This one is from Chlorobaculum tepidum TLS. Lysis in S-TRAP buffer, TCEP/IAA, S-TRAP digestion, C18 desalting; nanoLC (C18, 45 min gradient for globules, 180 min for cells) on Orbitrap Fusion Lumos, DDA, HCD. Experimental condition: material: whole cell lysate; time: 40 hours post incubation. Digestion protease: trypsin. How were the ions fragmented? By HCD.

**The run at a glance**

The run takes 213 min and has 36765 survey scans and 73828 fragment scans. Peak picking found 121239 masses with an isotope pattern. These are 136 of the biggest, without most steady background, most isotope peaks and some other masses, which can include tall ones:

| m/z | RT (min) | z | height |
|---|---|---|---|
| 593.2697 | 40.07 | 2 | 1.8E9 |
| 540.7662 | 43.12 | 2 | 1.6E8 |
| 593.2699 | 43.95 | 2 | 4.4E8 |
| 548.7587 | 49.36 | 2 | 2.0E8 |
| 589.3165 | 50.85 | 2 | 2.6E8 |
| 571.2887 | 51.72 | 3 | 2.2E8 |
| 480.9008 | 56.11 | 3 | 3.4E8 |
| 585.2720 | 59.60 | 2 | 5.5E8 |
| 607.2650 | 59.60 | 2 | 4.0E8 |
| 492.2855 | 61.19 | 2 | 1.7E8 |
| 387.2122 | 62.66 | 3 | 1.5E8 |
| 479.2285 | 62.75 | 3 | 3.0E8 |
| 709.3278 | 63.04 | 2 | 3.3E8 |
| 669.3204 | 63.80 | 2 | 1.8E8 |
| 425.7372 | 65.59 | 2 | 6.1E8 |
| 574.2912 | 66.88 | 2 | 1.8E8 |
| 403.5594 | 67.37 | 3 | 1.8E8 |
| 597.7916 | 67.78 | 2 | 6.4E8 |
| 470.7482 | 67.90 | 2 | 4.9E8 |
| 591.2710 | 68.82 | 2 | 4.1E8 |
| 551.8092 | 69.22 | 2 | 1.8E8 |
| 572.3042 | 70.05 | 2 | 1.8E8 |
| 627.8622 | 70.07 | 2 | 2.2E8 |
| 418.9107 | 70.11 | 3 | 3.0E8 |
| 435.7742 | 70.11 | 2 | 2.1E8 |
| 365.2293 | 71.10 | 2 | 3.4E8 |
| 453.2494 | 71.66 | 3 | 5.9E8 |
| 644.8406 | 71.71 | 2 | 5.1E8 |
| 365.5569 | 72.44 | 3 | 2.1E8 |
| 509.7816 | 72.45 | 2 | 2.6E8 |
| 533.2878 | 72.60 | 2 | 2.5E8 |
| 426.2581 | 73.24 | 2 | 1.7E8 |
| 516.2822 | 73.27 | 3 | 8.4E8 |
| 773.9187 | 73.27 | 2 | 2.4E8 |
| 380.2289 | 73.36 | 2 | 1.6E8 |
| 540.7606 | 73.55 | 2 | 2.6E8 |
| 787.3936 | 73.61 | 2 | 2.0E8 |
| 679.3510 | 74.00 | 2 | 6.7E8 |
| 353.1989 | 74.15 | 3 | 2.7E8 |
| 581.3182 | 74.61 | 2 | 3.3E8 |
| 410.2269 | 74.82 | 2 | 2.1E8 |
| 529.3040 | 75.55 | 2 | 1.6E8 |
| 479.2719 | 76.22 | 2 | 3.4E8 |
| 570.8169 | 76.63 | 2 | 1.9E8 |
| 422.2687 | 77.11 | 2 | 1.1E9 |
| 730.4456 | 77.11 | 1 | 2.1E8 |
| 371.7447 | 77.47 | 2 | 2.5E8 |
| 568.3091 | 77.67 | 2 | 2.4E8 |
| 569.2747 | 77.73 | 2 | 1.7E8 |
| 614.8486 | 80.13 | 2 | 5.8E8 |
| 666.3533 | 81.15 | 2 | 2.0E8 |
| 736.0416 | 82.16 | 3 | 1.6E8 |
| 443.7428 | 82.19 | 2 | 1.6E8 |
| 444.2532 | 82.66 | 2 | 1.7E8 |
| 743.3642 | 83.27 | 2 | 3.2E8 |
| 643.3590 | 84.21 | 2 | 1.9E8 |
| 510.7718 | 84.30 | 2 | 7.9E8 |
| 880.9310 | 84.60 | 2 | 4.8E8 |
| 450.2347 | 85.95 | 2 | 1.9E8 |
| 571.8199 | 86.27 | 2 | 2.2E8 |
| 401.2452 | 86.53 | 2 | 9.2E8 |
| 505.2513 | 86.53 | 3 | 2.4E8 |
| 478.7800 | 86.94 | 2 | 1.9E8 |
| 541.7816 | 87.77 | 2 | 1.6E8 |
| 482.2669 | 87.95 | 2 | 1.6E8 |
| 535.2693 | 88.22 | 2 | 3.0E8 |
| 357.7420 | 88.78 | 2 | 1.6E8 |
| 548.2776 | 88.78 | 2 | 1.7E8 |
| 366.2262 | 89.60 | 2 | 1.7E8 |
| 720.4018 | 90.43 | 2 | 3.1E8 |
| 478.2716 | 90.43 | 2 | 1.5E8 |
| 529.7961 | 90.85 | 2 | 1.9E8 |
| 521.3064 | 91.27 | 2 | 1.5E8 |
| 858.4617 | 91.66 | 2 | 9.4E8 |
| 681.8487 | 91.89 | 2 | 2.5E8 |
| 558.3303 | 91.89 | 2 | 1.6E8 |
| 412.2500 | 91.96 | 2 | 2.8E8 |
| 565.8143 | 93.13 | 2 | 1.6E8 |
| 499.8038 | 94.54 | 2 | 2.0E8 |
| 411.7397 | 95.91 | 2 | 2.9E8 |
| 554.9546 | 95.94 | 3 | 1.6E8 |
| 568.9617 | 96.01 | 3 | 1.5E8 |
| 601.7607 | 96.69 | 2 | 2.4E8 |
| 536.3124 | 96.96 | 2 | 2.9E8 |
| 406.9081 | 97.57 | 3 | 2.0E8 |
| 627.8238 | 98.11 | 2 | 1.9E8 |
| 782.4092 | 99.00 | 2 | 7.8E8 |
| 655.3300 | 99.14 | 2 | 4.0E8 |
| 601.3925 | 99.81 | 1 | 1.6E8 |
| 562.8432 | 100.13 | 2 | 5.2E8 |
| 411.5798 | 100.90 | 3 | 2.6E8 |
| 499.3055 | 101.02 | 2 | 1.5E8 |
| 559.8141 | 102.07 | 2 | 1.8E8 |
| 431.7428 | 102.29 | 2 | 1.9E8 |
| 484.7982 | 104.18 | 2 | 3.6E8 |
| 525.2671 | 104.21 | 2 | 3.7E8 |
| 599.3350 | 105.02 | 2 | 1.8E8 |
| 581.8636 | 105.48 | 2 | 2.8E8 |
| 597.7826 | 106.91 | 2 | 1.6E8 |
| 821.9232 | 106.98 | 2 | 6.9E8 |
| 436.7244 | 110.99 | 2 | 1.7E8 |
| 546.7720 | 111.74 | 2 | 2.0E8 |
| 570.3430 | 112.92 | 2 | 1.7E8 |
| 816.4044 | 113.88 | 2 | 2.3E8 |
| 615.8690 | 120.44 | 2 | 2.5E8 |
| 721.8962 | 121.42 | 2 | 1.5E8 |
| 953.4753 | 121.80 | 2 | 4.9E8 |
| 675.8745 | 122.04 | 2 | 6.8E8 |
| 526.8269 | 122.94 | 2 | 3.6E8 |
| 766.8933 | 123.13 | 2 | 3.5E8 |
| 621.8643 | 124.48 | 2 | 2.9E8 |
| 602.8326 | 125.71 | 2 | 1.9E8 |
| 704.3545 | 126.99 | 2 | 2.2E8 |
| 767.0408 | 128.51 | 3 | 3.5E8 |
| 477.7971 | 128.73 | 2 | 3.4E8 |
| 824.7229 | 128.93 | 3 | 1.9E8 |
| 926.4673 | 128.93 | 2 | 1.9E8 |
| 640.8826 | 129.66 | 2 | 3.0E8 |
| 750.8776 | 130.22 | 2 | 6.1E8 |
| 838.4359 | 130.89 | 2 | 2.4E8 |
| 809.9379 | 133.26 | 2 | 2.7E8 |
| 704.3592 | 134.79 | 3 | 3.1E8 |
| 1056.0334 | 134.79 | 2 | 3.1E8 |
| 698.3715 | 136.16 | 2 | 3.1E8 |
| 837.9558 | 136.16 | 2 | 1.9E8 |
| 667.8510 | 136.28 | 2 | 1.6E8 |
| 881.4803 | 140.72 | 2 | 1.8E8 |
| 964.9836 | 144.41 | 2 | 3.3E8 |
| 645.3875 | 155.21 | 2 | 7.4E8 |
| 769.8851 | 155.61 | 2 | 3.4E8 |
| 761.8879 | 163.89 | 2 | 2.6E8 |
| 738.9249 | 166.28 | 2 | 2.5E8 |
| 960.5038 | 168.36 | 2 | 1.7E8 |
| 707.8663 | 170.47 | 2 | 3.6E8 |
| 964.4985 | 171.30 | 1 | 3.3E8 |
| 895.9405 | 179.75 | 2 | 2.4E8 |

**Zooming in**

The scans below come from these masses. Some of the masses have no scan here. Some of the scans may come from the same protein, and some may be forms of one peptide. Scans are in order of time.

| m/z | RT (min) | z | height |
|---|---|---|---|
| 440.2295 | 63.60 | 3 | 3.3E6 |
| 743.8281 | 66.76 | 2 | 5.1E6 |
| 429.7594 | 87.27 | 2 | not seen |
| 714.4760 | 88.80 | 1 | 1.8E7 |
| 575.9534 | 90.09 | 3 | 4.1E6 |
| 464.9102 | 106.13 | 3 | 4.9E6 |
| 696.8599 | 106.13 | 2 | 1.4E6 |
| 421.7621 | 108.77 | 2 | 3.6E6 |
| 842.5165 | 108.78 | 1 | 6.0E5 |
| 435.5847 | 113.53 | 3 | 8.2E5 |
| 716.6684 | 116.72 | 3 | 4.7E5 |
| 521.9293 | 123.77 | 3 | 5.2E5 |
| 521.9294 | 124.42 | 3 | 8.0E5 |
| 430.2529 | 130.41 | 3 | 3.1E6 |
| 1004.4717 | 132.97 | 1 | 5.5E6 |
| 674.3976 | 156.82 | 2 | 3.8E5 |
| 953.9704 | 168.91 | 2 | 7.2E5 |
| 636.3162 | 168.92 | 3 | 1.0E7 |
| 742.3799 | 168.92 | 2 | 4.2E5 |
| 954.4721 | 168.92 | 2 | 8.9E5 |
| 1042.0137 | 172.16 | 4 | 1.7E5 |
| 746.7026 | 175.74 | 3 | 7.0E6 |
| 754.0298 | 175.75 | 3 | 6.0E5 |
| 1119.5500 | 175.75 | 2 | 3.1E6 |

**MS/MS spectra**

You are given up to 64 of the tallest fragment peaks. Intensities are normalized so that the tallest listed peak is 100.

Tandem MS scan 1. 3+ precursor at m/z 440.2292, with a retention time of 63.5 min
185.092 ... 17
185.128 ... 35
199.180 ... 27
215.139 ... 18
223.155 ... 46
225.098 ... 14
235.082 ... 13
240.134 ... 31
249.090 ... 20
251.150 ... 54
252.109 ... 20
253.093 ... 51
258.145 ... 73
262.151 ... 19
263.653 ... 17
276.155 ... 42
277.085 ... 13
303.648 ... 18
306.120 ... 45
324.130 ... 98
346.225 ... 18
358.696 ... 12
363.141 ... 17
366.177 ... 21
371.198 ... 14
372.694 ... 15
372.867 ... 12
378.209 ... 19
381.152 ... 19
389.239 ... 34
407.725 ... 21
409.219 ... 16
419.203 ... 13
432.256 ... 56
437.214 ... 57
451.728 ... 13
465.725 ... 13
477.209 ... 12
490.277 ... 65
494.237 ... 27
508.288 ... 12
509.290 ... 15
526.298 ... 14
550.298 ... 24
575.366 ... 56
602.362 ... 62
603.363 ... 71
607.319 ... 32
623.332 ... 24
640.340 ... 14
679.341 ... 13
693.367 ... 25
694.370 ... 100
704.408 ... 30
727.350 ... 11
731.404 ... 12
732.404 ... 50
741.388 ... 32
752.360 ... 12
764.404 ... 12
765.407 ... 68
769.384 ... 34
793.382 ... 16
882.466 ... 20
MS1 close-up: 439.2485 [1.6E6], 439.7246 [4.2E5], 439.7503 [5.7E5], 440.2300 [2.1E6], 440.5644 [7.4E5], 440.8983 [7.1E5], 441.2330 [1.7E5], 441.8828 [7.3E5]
Interpretation: ADHLIENHIEK
P(correct): 99%
Source protein: Glycine--tRNA ligase (glyQS, Q8KAB1)
Explained peaks:
258.145,y2-H2O
263.653,y4++
276.155,y2
306.120,b3-H2O
324.130,b3
363.141,ENH-H2O internal
366.177,DHL internal
378.209,y9+++
381.152,ENH internal
389.239,y3
409.219,a4
419.203,b4-H2O
437.214,b4
465.725,b8++
494.237,IENH internal
508.288,y4-H2O
526.298,y4
550.298,b5
640.340,y5
679.341,b6
752.360,y6-NH3
769.384,y6
793.382,b7
882.466,y7

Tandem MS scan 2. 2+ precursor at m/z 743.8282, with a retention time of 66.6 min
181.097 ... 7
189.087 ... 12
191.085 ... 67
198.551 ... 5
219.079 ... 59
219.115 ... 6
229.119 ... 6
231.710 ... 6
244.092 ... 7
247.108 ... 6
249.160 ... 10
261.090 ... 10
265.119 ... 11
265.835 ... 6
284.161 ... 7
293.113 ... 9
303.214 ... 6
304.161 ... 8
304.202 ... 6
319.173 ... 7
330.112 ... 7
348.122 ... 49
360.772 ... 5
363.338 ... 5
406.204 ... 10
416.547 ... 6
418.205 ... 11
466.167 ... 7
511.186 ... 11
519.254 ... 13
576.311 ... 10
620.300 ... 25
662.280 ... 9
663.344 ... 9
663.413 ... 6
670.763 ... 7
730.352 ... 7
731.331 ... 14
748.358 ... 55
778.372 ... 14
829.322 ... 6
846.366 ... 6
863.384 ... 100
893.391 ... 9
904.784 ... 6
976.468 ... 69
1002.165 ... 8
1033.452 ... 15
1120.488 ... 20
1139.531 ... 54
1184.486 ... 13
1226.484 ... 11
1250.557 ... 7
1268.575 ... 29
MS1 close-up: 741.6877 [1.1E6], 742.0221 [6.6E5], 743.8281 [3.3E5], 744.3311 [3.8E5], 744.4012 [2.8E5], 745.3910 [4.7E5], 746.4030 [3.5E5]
Interpretation: SMEYIDQTTNER
P(correct): 99%
Source protein: Glycine--tRNA ligase (glyQS, Q8KAB1)
Explained peaks:
191.085,a2
219.079,b2
229.119,ID internal
244.092,DQ internal
261.090,ME internal
265.119,EY-CO internal
293.113,EY internal
304.161,y2
330.112,b3-H2O
348.122,b3
418.205,y3
511.186,b4
519.254,y4
620.300,y5
730.352,y6-H2O
731.331,y6-NH3
748.358,y6
846.366,y7-NH3
863.384,y7
976.468,y8
1139.531,y9
1250.557,y10-H2O
1268.575,y10
Probable second peptide in the scan: STISGM(ox)DDSGLSGSR, 2+, precursor 743.33. Ions: b2 189.087, y3 319.173, y4 406.204, y6 576.311, y7 663.344, y8 778.372, y9 893.391, y12 1184.486

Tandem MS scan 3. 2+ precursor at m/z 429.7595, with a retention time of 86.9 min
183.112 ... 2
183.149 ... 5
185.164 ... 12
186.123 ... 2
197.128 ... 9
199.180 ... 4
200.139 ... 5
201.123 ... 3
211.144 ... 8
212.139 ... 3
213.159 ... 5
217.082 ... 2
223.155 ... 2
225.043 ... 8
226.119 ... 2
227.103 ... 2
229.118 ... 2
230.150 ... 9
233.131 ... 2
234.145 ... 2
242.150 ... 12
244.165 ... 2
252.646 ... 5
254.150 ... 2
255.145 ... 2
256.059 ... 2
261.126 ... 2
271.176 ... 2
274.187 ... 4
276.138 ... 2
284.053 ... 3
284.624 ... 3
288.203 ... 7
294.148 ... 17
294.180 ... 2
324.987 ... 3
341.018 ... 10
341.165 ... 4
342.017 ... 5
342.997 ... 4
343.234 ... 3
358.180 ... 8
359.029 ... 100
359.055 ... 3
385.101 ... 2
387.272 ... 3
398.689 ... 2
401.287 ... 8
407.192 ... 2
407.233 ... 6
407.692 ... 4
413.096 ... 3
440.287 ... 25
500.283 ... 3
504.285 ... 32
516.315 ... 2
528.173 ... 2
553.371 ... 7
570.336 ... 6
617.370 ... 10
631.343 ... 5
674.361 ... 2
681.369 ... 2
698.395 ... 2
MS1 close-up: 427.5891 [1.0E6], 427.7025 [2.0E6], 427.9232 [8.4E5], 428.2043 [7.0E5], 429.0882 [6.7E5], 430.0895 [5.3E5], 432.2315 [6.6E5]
Interpretation: AAVLPLM(ox)K
P(correct): 98%
Source protein: Glycine--tRNA ligase (glyQS, Q8KAB1)
Explained peaks:
230.150,y2-CH4SO
242.150,b3
252.646,y4++
276.138,y2-H2O
294.148,y2
343.234,y3-CH4SO
407.233,y3
440.287,y4-CH4SO
504.285,y4
553.371,y5-CH4SO
617.370,y5

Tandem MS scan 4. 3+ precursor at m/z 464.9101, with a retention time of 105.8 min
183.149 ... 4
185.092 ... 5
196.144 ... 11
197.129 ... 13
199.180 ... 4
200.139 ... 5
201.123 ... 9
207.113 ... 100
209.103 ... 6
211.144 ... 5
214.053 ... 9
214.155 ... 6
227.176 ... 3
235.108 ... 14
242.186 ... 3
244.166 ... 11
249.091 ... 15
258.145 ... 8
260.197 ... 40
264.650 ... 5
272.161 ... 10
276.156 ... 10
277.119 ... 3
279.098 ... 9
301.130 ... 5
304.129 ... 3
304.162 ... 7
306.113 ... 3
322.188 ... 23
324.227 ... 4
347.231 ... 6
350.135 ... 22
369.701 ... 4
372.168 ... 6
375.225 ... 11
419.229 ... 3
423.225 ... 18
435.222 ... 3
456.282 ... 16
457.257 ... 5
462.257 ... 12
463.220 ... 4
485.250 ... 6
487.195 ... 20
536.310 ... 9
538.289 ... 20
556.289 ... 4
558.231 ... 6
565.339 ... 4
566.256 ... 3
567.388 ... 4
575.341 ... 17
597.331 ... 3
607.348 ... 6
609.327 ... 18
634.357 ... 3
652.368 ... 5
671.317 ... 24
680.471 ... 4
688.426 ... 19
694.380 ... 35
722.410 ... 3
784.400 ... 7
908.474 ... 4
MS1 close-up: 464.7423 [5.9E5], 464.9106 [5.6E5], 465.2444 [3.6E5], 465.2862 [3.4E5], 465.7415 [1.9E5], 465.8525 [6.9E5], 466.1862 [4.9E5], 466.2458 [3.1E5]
Interpretation: LAHYADLAYDIK
P(correct): 99%
Source protein: Glycine--tRNA ligase (glyQS, Q8KAB1)
Explained peaks:
242.186,y2-H2O
260.197,y2
322.188,b3
350.135,YAD internal
372.168,AHY internal
375.225,y3
457.257,a4
463.220,YADL internal
485.250,b4
487.195,HYAD internal
538.289,y4
556.289,b5
609.327,y5
671.317,b6
722.410,y6
784.400,b7
908.474,y8
Probable second peptide in the scan: SFSAIFEK, 2+, precursor 464.74. Ions: b2 235.108, y2 276.156, y3 423.225, y4 536.310, y5 607.348, y6 694.380

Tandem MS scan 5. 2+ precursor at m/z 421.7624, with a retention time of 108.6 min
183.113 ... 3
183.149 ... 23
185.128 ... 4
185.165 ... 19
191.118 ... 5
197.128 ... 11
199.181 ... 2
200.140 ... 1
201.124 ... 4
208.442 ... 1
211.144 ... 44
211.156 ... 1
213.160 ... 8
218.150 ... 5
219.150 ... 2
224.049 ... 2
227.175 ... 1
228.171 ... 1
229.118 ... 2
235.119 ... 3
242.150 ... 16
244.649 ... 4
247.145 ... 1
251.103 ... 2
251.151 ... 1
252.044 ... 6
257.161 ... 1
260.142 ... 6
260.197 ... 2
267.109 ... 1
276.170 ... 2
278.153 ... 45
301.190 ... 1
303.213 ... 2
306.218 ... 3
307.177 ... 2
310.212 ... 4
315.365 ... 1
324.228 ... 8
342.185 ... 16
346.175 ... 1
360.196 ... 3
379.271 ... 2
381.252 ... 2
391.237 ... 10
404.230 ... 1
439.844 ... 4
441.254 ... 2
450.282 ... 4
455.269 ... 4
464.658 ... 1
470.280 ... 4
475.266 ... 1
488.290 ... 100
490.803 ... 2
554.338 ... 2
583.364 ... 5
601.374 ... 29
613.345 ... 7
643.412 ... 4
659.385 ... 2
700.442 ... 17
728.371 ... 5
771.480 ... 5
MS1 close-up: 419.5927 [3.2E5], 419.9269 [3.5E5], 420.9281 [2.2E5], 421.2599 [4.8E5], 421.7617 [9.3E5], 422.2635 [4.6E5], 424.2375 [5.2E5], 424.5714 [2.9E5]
Compared with scan 3, this peptide measures about 15.99 Da lighter. The peaks in common include scan 3's b3. Moved by the same mass, divided by the ion's charge: that scan's y2 to 278.153, y3 to 391.237, y4 to 488.290, y4++ to 244.649, y5 to 601.374.
Interpretation: AAVLPLMK
P(correct): 99%
Source protein: Glycine--tRNA ligase (glyQS, Q8KAB1)
Explained peaks:
183.149,LP-CO internal
185.165,VL-CO internal
211.144,LP internal
213.160,VL internal
242.150,b3
244.649,y4++
260.142,y2-H2O
278.153,y2
301.190,y5++
310.212,VLP internal
324.228,LPL internal
342.185,PLM internal
381.252,AVLP internal
391.237,y3
455.269,LPLM internal
470.280,y4-H2O
488.290,y4
601.374,y5
700.442,y6
771.480,y7

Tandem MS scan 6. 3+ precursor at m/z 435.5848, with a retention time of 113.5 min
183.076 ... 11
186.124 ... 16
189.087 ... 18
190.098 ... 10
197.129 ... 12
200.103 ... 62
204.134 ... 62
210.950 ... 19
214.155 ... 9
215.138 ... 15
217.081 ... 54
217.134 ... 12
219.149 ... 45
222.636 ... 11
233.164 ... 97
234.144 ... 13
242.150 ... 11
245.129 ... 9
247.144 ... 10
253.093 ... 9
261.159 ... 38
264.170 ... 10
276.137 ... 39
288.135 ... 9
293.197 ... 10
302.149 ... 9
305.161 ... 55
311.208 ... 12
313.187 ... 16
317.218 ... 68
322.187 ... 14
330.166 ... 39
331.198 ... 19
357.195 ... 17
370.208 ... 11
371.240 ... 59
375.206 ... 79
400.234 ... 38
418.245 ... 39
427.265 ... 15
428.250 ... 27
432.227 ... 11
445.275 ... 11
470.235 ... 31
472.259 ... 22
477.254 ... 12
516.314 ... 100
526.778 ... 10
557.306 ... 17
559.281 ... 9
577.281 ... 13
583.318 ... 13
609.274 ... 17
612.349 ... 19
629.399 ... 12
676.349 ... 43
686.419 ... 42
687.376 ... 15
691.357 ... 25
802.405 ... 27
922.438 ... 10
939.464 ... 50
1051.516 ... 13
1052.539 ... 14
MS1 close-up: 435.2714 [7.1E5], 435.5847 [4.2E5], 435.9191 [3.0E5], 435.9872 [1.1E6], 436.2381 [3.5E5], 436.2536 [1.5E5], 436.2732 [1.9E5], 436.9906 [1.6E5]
Interpretation: M(ox)KVPFGIAQIGK
P(correct): 99%
Source protein: Glycine--tRNA ligase (glyQS, Q8KAB1)
Explained peaks:
186.124,y2-H2O
204.134,y2
242.150,GIA internal
276.137,b2
302.149,PFG internal
311.208,b3-CH4SO
313.187,IAQ internal
317.218,y3
330.166,b6-NH3++
357.195,b3-H2O
370.208,GIAQ internal
375.206,b3
427.265,y4-H2O
428.250,y4-NH3
445.275,y4
472.259,b4
516.314,y5
612.349,b6-CH4SO
629.399,y6
676.349,b6
686.419,y7
Probable second peptide in the scan: VFISELIHDKNNPSK, 4+, precursor 435.99. Ions: y2 234.144, b2 247.144, y3 331.198, y5 559.281, y6 687.376, y7 802.405, y8 939.464

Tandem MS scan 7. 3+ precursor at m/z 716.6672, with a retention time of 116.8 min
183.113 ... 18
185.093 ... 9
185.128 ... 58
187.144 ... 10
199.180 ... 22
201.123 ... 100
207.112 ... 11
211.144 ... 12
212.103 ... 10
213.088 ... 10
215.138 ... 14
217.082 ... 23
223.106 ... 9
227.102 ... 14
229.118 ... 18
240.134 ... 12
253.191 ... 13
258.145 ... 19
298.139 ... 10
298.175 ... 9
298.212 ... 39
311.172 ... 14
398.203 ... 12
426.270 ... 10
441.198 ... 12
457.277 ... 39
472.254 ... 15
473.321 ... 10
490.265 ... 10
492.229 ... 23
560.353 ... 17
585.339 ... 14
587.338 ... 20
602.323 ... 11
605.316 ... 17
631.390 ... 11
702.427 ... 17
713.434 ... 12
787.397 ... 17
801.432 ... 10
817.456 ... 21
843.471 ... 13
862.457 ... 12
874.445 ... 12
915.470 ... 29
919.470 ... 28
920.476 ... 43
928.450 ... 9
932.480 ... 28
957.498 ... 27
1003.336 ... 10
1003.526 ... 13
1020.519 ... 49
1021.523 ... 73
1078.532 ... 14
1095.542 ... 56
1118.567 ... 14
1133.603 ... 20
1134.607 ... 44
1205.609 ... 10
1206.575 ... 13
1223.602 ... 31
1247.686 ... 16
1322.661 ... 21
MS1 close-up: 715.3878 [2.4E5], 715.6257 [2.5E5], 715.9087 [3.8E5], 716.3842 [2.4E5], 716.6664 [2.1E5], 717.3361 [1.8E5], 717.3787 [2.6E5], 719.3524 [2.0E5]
Interpretation: DLSESFM(ox)VQYDDAASIGKR
P(correct): 99%
Source protein: Glycine--tRNA ligase (glyQS, Q8KAB1)
Explained peaks:
201.123,a2
229.118,b2
240.134,SIG-H2O internal
258.145,SIG internal
298.139,b3-H2O
473.321,y4
560.353,y5
631.390,y6
702.427,y7
817.456,y8
932.480,y9
1095.542,y10
1206.575,y11-NH3
1223.602,y11
1322.661,y12
Probable second peptide in the scan: KLVMAGSNNYLGLTNDPNVK, 3+, precursor 716.71. Ions: y4 457.277, y7 787.397, b8 801.432, b9 915.470, y9 957.498, b10 1078.532

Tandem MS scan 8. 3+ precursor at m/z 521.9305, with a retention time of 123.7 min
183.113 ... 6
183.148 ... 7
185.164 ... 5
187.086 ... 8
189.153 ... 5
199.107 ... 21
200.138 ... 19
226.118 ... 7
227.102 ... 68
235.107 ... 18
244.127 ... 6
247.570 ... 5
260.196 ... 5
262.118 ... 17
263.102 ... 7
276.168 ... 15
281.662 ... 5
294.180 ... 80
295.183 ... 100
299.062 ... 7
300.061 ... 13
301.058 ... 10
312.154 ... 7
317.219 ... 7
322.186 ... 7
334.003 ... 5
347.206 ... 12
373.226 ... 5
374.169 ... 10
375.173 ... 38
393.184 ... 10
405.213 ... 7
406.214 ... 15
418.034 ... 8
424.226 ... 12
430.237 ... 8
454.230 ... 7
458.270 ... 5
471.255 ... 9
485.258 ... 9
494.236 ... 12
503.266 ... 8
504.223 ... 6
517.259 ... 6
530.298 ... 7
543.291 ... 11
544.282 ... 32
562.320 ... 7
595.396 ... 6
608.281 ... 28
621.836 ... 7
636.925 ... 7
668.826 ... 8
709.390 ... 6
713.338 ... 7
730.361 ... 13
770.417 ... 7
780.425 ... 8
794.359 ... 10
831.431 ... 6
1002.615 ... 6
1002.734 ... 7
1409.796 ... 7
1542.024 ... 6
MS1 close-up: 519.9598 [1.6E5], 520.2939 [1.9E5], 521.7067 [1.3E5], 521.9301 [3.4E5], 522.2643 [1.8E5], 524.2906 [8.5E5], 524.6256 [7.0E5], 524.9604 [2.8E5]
Interpretation: NIKDLWWNAM(ox)TR
P(correct): 90%
Source protein: Glycine--tRNA ligase (glyQS, Q8KAB1)
Explained peaks:
200.138,a2
276.168,y2
430.237,y4-CH4SO
454.230,b4-NH3
471.255,b4
494.236,y4
544.282,y5-CH4SO
608.281,y5
668.826,y10++
730.361,y6-CH4SO
770.417,b6
794.359,y6

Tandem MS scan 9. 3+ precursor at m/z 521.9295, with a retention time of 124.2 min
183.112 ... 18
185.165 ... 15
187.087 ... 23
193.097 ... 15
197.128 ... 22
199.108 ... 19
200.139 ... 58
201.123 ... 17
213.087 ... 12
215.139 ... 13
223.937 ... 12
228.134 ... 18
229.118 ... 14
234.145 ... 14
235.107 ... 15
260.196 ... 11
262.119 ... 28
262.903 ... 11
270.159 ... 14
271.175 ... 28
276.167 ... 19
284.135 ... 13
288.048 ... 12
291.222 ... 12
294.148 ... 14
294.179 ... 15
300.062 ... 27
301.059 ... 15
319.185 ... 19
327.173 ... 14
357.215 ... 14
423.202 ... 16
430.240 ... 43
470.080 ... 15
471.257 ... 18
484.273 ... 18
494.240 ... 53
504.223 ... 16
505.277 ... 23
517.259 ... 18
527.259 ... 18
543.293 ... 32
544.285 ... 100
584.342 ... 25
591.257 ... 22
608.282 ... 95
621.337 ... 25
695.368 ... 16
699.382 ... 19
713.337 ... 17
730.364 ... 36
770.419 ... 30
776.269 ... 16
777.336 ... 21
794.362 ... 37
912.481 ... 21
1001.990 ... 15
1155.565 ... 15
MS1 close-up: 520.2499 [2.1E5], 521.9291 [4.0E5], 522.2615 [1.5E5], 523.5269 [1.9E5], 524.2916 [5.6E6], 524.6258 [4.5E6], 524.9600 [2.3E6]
The same precursor as scan 8. Recurring here: scan 8's b4, b6, y2, y4, y5 and y6.
Interpretation: NIKDLWWNAM(ox)TR
P(correct): 99%
Source protein: Glycine--tRNA ligase (glyQS, Q8KAB1)
Explained peaks:
200.139,a2
228.134,b2
276.167,y2
357.215,IKD internal
423.202,y3
430.240,y4-CH4SO
471.257,b4
494.240,y4
527.259,b8-NH3++
543.293,KDLW internal
544.285,y5-CH4SO
584.342,b5
591.257,y5-NH3
608.282,y5
730.364,y6-CH4SO
770.419,b6
777.336,y6-NH3
794.362,y6

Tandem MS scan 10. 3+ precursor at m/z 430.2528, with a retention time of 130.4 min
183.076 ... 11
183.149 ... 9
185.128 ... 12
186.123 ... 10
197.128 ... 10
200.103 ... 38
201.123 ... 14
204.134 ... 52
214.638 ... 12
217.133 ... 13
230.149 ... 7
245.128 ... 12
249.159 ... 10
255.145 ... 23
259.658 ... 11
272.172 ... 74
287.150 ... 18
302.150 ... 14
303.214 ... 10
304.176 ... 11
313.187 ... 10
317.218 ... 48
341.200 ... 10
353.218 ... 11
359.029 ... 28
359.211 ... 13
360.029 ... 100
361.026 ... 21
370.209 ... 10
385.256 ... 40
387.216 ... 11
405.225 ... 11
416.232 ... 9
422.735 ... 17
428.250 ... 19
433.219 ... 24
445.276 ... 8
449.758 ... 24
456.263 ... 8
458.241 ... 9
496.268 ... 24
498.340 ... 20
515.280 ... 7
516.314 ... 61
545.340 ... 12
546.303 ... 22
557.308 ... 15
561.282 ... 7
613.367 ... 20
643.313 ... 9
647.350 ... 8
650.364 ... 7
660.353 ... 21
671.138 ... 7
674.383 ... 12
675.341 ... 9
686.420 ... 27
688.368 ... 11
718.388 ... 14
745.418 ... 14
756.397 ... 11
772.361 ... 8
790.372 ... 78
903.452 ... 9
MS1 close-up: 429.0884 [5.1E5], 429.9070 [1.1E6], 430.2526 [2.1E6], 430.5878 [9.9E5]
Against scan 6, the neutral mass is about 16.00 Da lighter. Shared peaks include that scan's y2, y3, y4, y5 and y7. Moved by the same mass: that scan's b3 to 359.211, b4 to 456.263, b6 to 660.353.
Interpretation: MKVPFGIAQIGK
P(correct): 99%
Source protein: Glycine--tRNA ligase (glyQS, Q8KAB1)
Explained peaks:
186.123,y2-H2O
204.134,y2
302.150,PFG internal
313.187,IAQ internal
317.218,y3
341.200,b3-H2O
359.211,b3
370.209,GIAQ internal
428.250,y4-NH3
445.276,y4
456.263,b4
516.314,y5
660.353,b6
686.420,y7
Probable second peptide in the scan: FRELEDILPR, 3+, precursor 429.91. Ions: y2 272.172, b2 304.176, y3 385.256, b3 433.219, y4 498.340, b4 546.303, y5 613.367, b5 675.341, b6 790.372, b7 903.452

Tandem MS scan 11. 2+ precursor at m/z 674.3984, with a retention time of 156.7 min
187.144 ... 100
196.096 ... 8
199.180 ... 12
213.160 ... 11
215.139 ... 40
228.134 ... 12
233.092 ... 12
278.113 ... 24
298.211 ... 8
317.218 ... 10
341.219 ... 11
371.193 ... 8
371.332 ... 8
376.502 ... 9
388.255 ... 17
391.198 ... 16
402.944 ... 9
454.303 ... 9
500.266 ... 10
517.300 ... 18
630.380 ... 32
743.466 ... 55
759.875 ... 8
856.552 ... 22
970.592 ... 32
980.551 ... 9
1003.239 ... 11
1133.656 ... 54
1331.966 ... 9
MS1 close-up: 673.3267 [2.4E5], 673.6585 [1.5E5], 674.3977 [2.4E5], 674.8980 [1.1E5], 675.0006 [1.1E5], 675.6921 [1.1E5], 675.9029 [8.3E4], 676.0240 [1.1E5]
Interpretation: TLYNIIIEAGIK
P(correct): 99%
Source protein: Glycine--tRNA ligase (glyQS, Q8KAB1)
Explained peaks:
187.144,a2
215.139,b2
228.134,NI internal
278.113,YN internal
317.218,y3
341.219,NII internal
371.193,IEAG internal
388.255,y4
391.198,LYN internal
454.303,NIII internal
500.266,y5-NH3
517.300,y5
630.380,y6
743.466,y7
856.552,y8
970.592,y9
1133.656,y10

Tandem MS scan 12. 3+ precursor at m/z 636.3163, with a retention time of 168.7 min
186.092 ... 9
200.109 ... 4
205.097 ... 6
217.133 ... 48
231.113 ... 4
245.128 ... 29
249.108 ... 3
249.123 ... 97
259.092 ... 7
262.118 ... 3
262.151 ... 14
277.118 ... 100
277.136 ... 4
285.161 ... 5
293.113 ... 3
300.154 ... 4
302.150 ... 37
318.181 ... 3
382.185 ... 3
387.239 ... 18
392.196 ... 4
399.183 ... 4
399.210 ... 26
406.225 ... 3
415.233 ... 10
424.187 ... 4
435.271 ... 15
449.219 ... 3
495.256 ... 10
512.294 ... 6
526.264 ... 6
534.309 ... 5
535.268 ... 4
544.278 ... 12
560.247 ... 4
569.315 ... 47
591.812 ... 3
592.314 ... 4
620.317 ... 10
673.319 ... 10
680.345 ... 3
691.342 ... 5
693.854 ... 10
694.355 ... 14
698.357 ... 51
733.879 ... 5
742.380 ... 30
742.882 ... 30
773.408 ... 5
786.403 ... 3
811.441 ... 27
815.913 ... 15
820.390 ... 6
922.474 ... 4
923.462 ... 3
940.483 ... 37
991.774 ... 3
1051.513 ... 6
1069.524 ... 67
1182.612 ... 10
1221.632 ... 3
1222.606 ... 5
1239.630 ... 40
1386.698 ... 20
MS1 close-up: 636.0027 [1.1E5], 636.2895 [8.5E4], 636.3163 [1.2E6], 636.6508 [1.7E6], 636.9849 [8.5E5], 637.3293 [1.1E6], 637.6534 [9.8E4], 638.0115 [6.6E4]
Interpretation: FEFPFGIEEIEGIHSR
P(correct): 99%
Source protein: Glycine--tRNA ligase (glyQS, Q8KAB1)
Explained peaks:
200.109,y3++
205.097,FG internal
217.133,FP-CO internal
245.128,FP internal
249.123,a2
259.092,EE internal
262.151,y2
277.118,b2
285.161,y5++
300.154,GIE internal
302.150,PFG internal
318.181,FGI internal
382.185,y3-NH3
392.196,FPF internal
399.210,y3
406.225,y7++
415.233,PFGI internal
424.187,b3
449.219,FPFG internal
495.256,y13+++
512.294,y4
526.264,y9-H2O++
535.268,y9++
544.278,y14+++
569.315,y5
591.812,y10++
592.314,y10++ isotope
620.317,y11++
673.319,PFGIEE internal
680.345,y6-H2O
693.854,y12++
694.355,y12++ isotope
698.357,y6
742.380,y13++
742.882,y13++ isotope
811.441,y7
815.913,y14++
922.474,y8-H2O
923.462,y8-NH3
940.483,y8
1051.513,y9-H2O
1069.524,y9
1182.612,y10
1221.632,y11-H2O
1222.606,y11-NH3
1239.630,y11
1386.698,y12

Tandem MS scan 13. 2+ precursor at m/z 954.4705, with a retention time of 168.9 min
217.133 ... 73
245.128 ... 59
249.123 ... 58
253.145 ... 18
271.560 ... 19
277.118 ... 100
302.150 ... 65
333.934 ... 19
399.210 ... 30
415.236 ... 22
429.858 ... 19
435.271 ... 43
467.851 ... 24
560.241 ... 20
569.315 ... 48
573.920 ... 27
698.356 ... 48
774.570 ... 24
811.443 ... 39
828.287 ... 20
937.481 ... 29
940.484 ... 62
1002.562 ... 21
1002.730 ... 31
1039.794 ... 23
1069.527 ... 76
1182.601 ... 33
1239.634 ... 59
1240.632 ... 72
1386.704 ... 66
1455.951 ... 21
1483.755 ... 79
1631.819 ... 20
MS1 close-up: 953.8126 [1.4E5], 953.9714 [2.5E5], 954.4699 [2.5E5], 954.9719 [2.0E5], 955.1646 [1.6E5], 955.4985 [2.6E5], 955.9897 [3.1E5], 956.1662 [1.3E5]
Interpretation: FEFPFGIEEIEGIHSR picked at isotope +1
P(correct): 99%
Source protein: Glycine--tRNA ligase (glyQS, Q8KAB1)
Explained peaks:
217.133,FP-CO internal
245.128,FP internal
249.123,a2
277.118,b2
302.150,PFG internal
399.210,y3
415.236,PFGI internal
569.315,y5
698.356,y6
811.443,y7
940.484,y8
1069.527,y9
1182.601,y10
1239.634,y11
1240.632,y11 isotope
1386.704,y12
1483.755,y13

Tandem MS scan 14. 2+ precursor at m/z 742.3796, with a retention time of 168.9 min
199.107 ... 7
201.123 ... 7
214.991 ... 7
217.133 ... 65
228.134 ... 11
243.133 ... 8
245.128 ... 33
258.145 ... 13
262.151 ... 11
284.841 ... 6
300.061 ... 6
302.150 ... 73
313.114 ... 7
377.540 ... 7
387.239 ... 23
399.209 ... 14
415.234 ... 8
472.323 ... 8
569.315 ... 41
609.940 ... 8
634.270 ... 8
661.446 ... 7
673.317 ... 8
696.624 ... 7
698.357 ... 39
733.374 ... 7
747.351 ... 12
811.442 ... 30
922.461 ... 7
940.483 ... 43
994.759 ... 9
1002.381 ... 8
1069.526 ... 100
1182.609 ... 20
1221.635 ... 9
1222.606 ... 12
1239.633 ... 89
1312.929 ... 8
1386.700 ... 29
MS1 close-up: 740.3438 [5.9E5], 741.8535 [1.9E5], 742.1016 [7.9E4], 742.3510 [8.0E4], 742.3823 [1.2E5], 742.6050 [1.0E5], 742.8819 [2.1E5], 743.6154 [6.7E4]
Against scan 12, this peptide measures about 423.18 Da lighter. The two peak together, so the shorter may have broken off the longer in the ion source. The peaks in common include scan 12's y5, y6, y7, y8, y9, y10, y11 and y12.
Interpretation: PFGIEEIEGIHSR
P(correct): 99%
Source protein: Glycine--tRNA ligase (glyQS, Q8KAB1)
Explained peaks:
217.133,a2
243.133,IE internal
245.128,b2
262.151,y2
302.150,b3
387.239,a4
399.209,y3
415.234,b4
569.315,y5
673.317,b6
698.357,y6
733.374,precursor-H2O++
811.442,y7
940.483,y8
1069.526,y9
1182.609,y10
1222.606,b11
1239.633,y11
1386.700,y12

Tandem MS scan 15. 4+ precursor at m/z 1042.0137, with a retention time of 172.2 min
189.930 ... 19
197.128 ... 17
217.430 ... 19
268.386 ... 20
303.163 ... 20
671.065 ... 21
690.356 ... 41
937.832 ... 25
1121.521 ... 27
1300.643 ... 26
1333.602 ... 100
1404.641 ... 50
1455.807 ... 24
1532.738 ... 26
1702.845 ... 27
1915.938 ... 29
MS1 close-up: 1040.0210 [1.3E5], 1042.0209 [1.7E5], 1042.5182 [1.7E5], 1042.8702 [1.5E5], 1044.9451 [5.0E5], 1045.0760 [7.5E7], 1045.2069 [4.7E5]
Interpretation: VAYEAAGGTEDPNRTLYN(deam)IIIEAGIKAPDTGSADWTEVR
P(correct): 25%
Could also be: VAYEAAGGTEDPN(deam)RTLYNIIIEAGIKAPDTGSADWTEVR (prob. 25%); VAYEAAGGTEDPNRTLYNIIIEAGIKAPDTGSADWTEVR picked at isotope +1 (prob. 5%)
Deamidation and a 13C precursor both add about 1 Da.
Source protein: Glycine--tRNA ligase (glyQS, Q8KAB1), if the peptide is right
Explained peaks, taking the likeliest candidate:
690.356,y5
1121.521,y10
1333.602,y12
1404.641,y13
1532.738,y14
1702.845,y16

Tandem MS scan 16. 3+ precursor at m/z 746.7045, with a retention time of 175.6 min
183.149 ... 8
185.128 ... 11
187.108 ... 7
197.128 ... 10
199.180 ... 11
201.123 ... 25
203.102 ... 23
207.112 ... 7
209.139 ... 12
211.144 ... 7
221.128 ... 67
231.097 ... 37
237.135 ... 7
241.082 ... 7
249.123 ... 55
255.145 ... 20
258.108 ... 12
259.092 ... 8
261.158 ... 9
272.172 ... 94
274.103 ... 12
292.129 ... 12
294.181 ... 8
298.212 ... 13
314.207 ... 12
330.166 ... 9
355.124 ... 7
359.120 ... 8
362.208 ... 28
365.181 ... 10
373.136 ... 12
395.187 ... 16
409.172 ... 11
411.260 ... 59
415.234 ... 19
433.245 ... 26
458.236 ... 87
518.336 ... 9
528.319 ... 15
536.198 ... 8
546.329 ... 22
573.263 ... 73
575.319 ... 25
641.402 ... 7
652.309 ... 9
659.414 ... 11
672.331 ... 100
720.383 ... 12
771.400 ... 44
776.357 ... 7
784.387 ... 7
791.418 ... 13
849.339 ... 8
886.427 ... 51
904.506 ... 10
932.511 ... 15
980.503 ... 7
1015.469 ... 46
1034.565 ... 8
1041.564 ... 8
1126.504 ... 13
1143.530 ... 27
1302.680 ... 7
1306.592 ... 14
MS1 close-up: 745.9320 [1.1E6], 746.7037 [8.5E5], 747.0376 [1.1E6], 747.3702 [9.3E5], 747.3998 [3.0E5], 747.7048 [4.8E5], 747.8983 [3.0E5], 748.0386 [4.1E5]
Interpretation: TFLALLSDAYQEDVVDGEPR
P(correct): 99%
Source protein: Glycine--tRNA ligase (glyQS, Q8KAB1)
Explained peaks:
185.128,LA internal
201.123,LS internal
221.128,a2
249.123,b2
255.145,y2-NH3
258.108,QE internal
261.158,FL internal
272.172,y2
274.103,SDA internal
292.129,YQ internal
298.212,LAL internal
314.207,LLS internal
355.124,QED-H2O internal
362.208,b3
373.136,QED internal
415.234,b4-H2O
433.245,b4
458.236,y4
518.336,a5
528.319,b5-H2O
536.198,YQED internal
546.329,b5
573.263,y5
641.402,b6-H2O
659.414,b6
672.331,y6
771.400,y7
886.427,y8
932.511,b9
1015.469,y9
1126.504,y10-NH3
1143.530,y10
1306.592,y11

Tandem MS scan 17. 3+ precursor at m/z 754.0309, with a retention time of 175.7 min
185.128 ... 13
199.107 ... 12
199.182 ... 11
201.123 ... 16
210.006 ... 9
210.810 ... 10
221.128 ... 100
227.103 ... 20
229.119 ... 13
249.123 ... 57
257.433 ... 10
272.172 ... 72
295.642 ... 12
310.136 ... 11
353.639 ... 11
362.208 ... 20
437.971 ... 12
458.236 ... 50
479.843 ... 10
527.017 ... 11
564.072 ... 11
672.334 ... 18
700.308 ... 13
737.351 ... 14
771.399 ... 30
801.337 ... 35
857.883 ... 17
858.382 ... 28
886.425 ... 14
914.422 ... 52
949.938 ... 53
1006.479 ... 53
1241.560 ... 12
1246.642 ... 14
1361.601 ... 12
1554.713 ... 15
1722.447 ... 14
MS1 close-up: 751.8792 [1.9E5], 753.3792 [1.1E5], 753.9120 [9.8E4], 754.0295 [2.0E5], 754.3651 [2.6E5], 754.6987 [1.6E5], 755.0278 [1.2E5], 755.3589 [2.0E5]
Compared with scan 16, this peptide measures about 21.98 Da heavier. Shared peaks include that scan's b2, b3, y2, y4, y6, y7 and y8.
Interpretation: TFLALLSDAYQEDVVDGEPR and a sodium ion in place of a proton (+21.982 Da), position not fixed by the fragments
P(correct): 90%
Source protein: Glycine--tRNA ligase (glyQS, Q8KAB1)
Explained peaks:
185.128,LA internal
199.107,EP-CO internal
201.123,LS internal
221.128,a2
227.103,EP internal
249.123,b2
272.172,y2
362.208,b3
458.236,y4
672.334,y6
700.308,y12++
771.399,y7
801.337,y14++
857.883,y15++
858.382,y15++ isotope
886.425,y8
914.422,y16++
949.938,y17++
1006.479,y18++

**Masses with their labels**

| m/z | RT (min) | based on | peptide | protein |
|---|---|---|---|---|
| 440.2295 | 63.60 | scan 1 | ADHLIENHIEK | glyQS |
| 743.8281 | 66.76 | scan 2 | SMEYIDQTTNER | glyQS |
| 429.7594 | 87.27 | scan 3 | AAVLPLM(ox)K | glyQS |
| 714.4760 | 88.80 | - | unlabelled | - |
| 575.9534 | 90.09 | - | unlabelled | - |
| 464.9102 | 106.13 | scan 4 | LAHYADLAYDIK | glyQS |
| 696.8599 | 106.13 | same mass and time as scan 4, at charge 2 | LAHYADLAYDIK | glyQS |
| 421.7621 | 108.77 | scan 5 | AAVLPLMK | glyQS |
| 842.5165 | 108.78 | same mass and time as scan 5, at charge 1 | AAVLPLMK | glyQS |
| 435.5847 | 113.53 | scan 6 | M(ox)KVPFGIAQIGK | glyQS |
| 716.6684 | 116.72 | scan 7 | DLSESFM(ox)VQYDDAASIGKR | glyQS |
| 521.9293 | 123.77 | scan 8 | NIKDLWWNAM(ox)TR | glyQS |
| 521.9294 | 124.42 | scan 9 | NIKDLWWNAM(ox)TR | glyQS |
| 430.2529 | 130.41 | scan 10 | MKVPFGIAQIGK | glyQS |
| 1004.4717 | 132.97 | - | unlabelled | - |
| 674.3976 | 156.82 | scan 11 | TLYNIIIEAGIK | glyQS |
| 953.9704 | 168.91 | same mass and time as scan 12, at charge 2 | FEFPFGIEEIEGIHSR | glyQS |
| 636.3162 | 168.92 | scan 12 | FEFPFGIEEIEGIHSR | glyQS |
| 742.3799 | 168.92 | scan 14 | PFGIEEIEGIHSR | glyQS |
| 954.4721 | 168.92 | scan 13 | FEFPFGIEEIEGIHSR picked at isotope +1 | glyQS |
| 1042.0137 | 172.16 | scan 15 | VAYEAAGGTEDPNRTLYN(deam)IIIEAGIKAPDTGSADWTEVR (only a guess) | glyQS, if the peptide is right |
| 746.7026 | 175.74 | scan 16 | TFLALLSDAYQEDVVDGEPR | glyQS |
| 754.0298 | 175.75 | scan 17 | TFLALLSDAYQEDVVDGEPR + a sodium ion in place of a proton (+21.982 Da) (site open) | glyQS |
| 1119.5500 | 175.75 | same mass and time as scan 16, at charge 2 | TFLALLSDAYQEDVVDGEPR | glyQS |

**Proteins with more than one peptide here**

- Scans 1, 2, 3, 4, 5, 6, 7, 8, 9, 10, 11, 12, 13, 14, 16 and 17: 11 peptides of Glycine--tRNA ligase (glyQS, Q8KAB1). These scans cover residues 40-51, 95-105, 134-145, 201-212, 278-305, 320-331, 346-365, 379-386 and 400-418 of its 470 residues. Scan 15 may belong here too.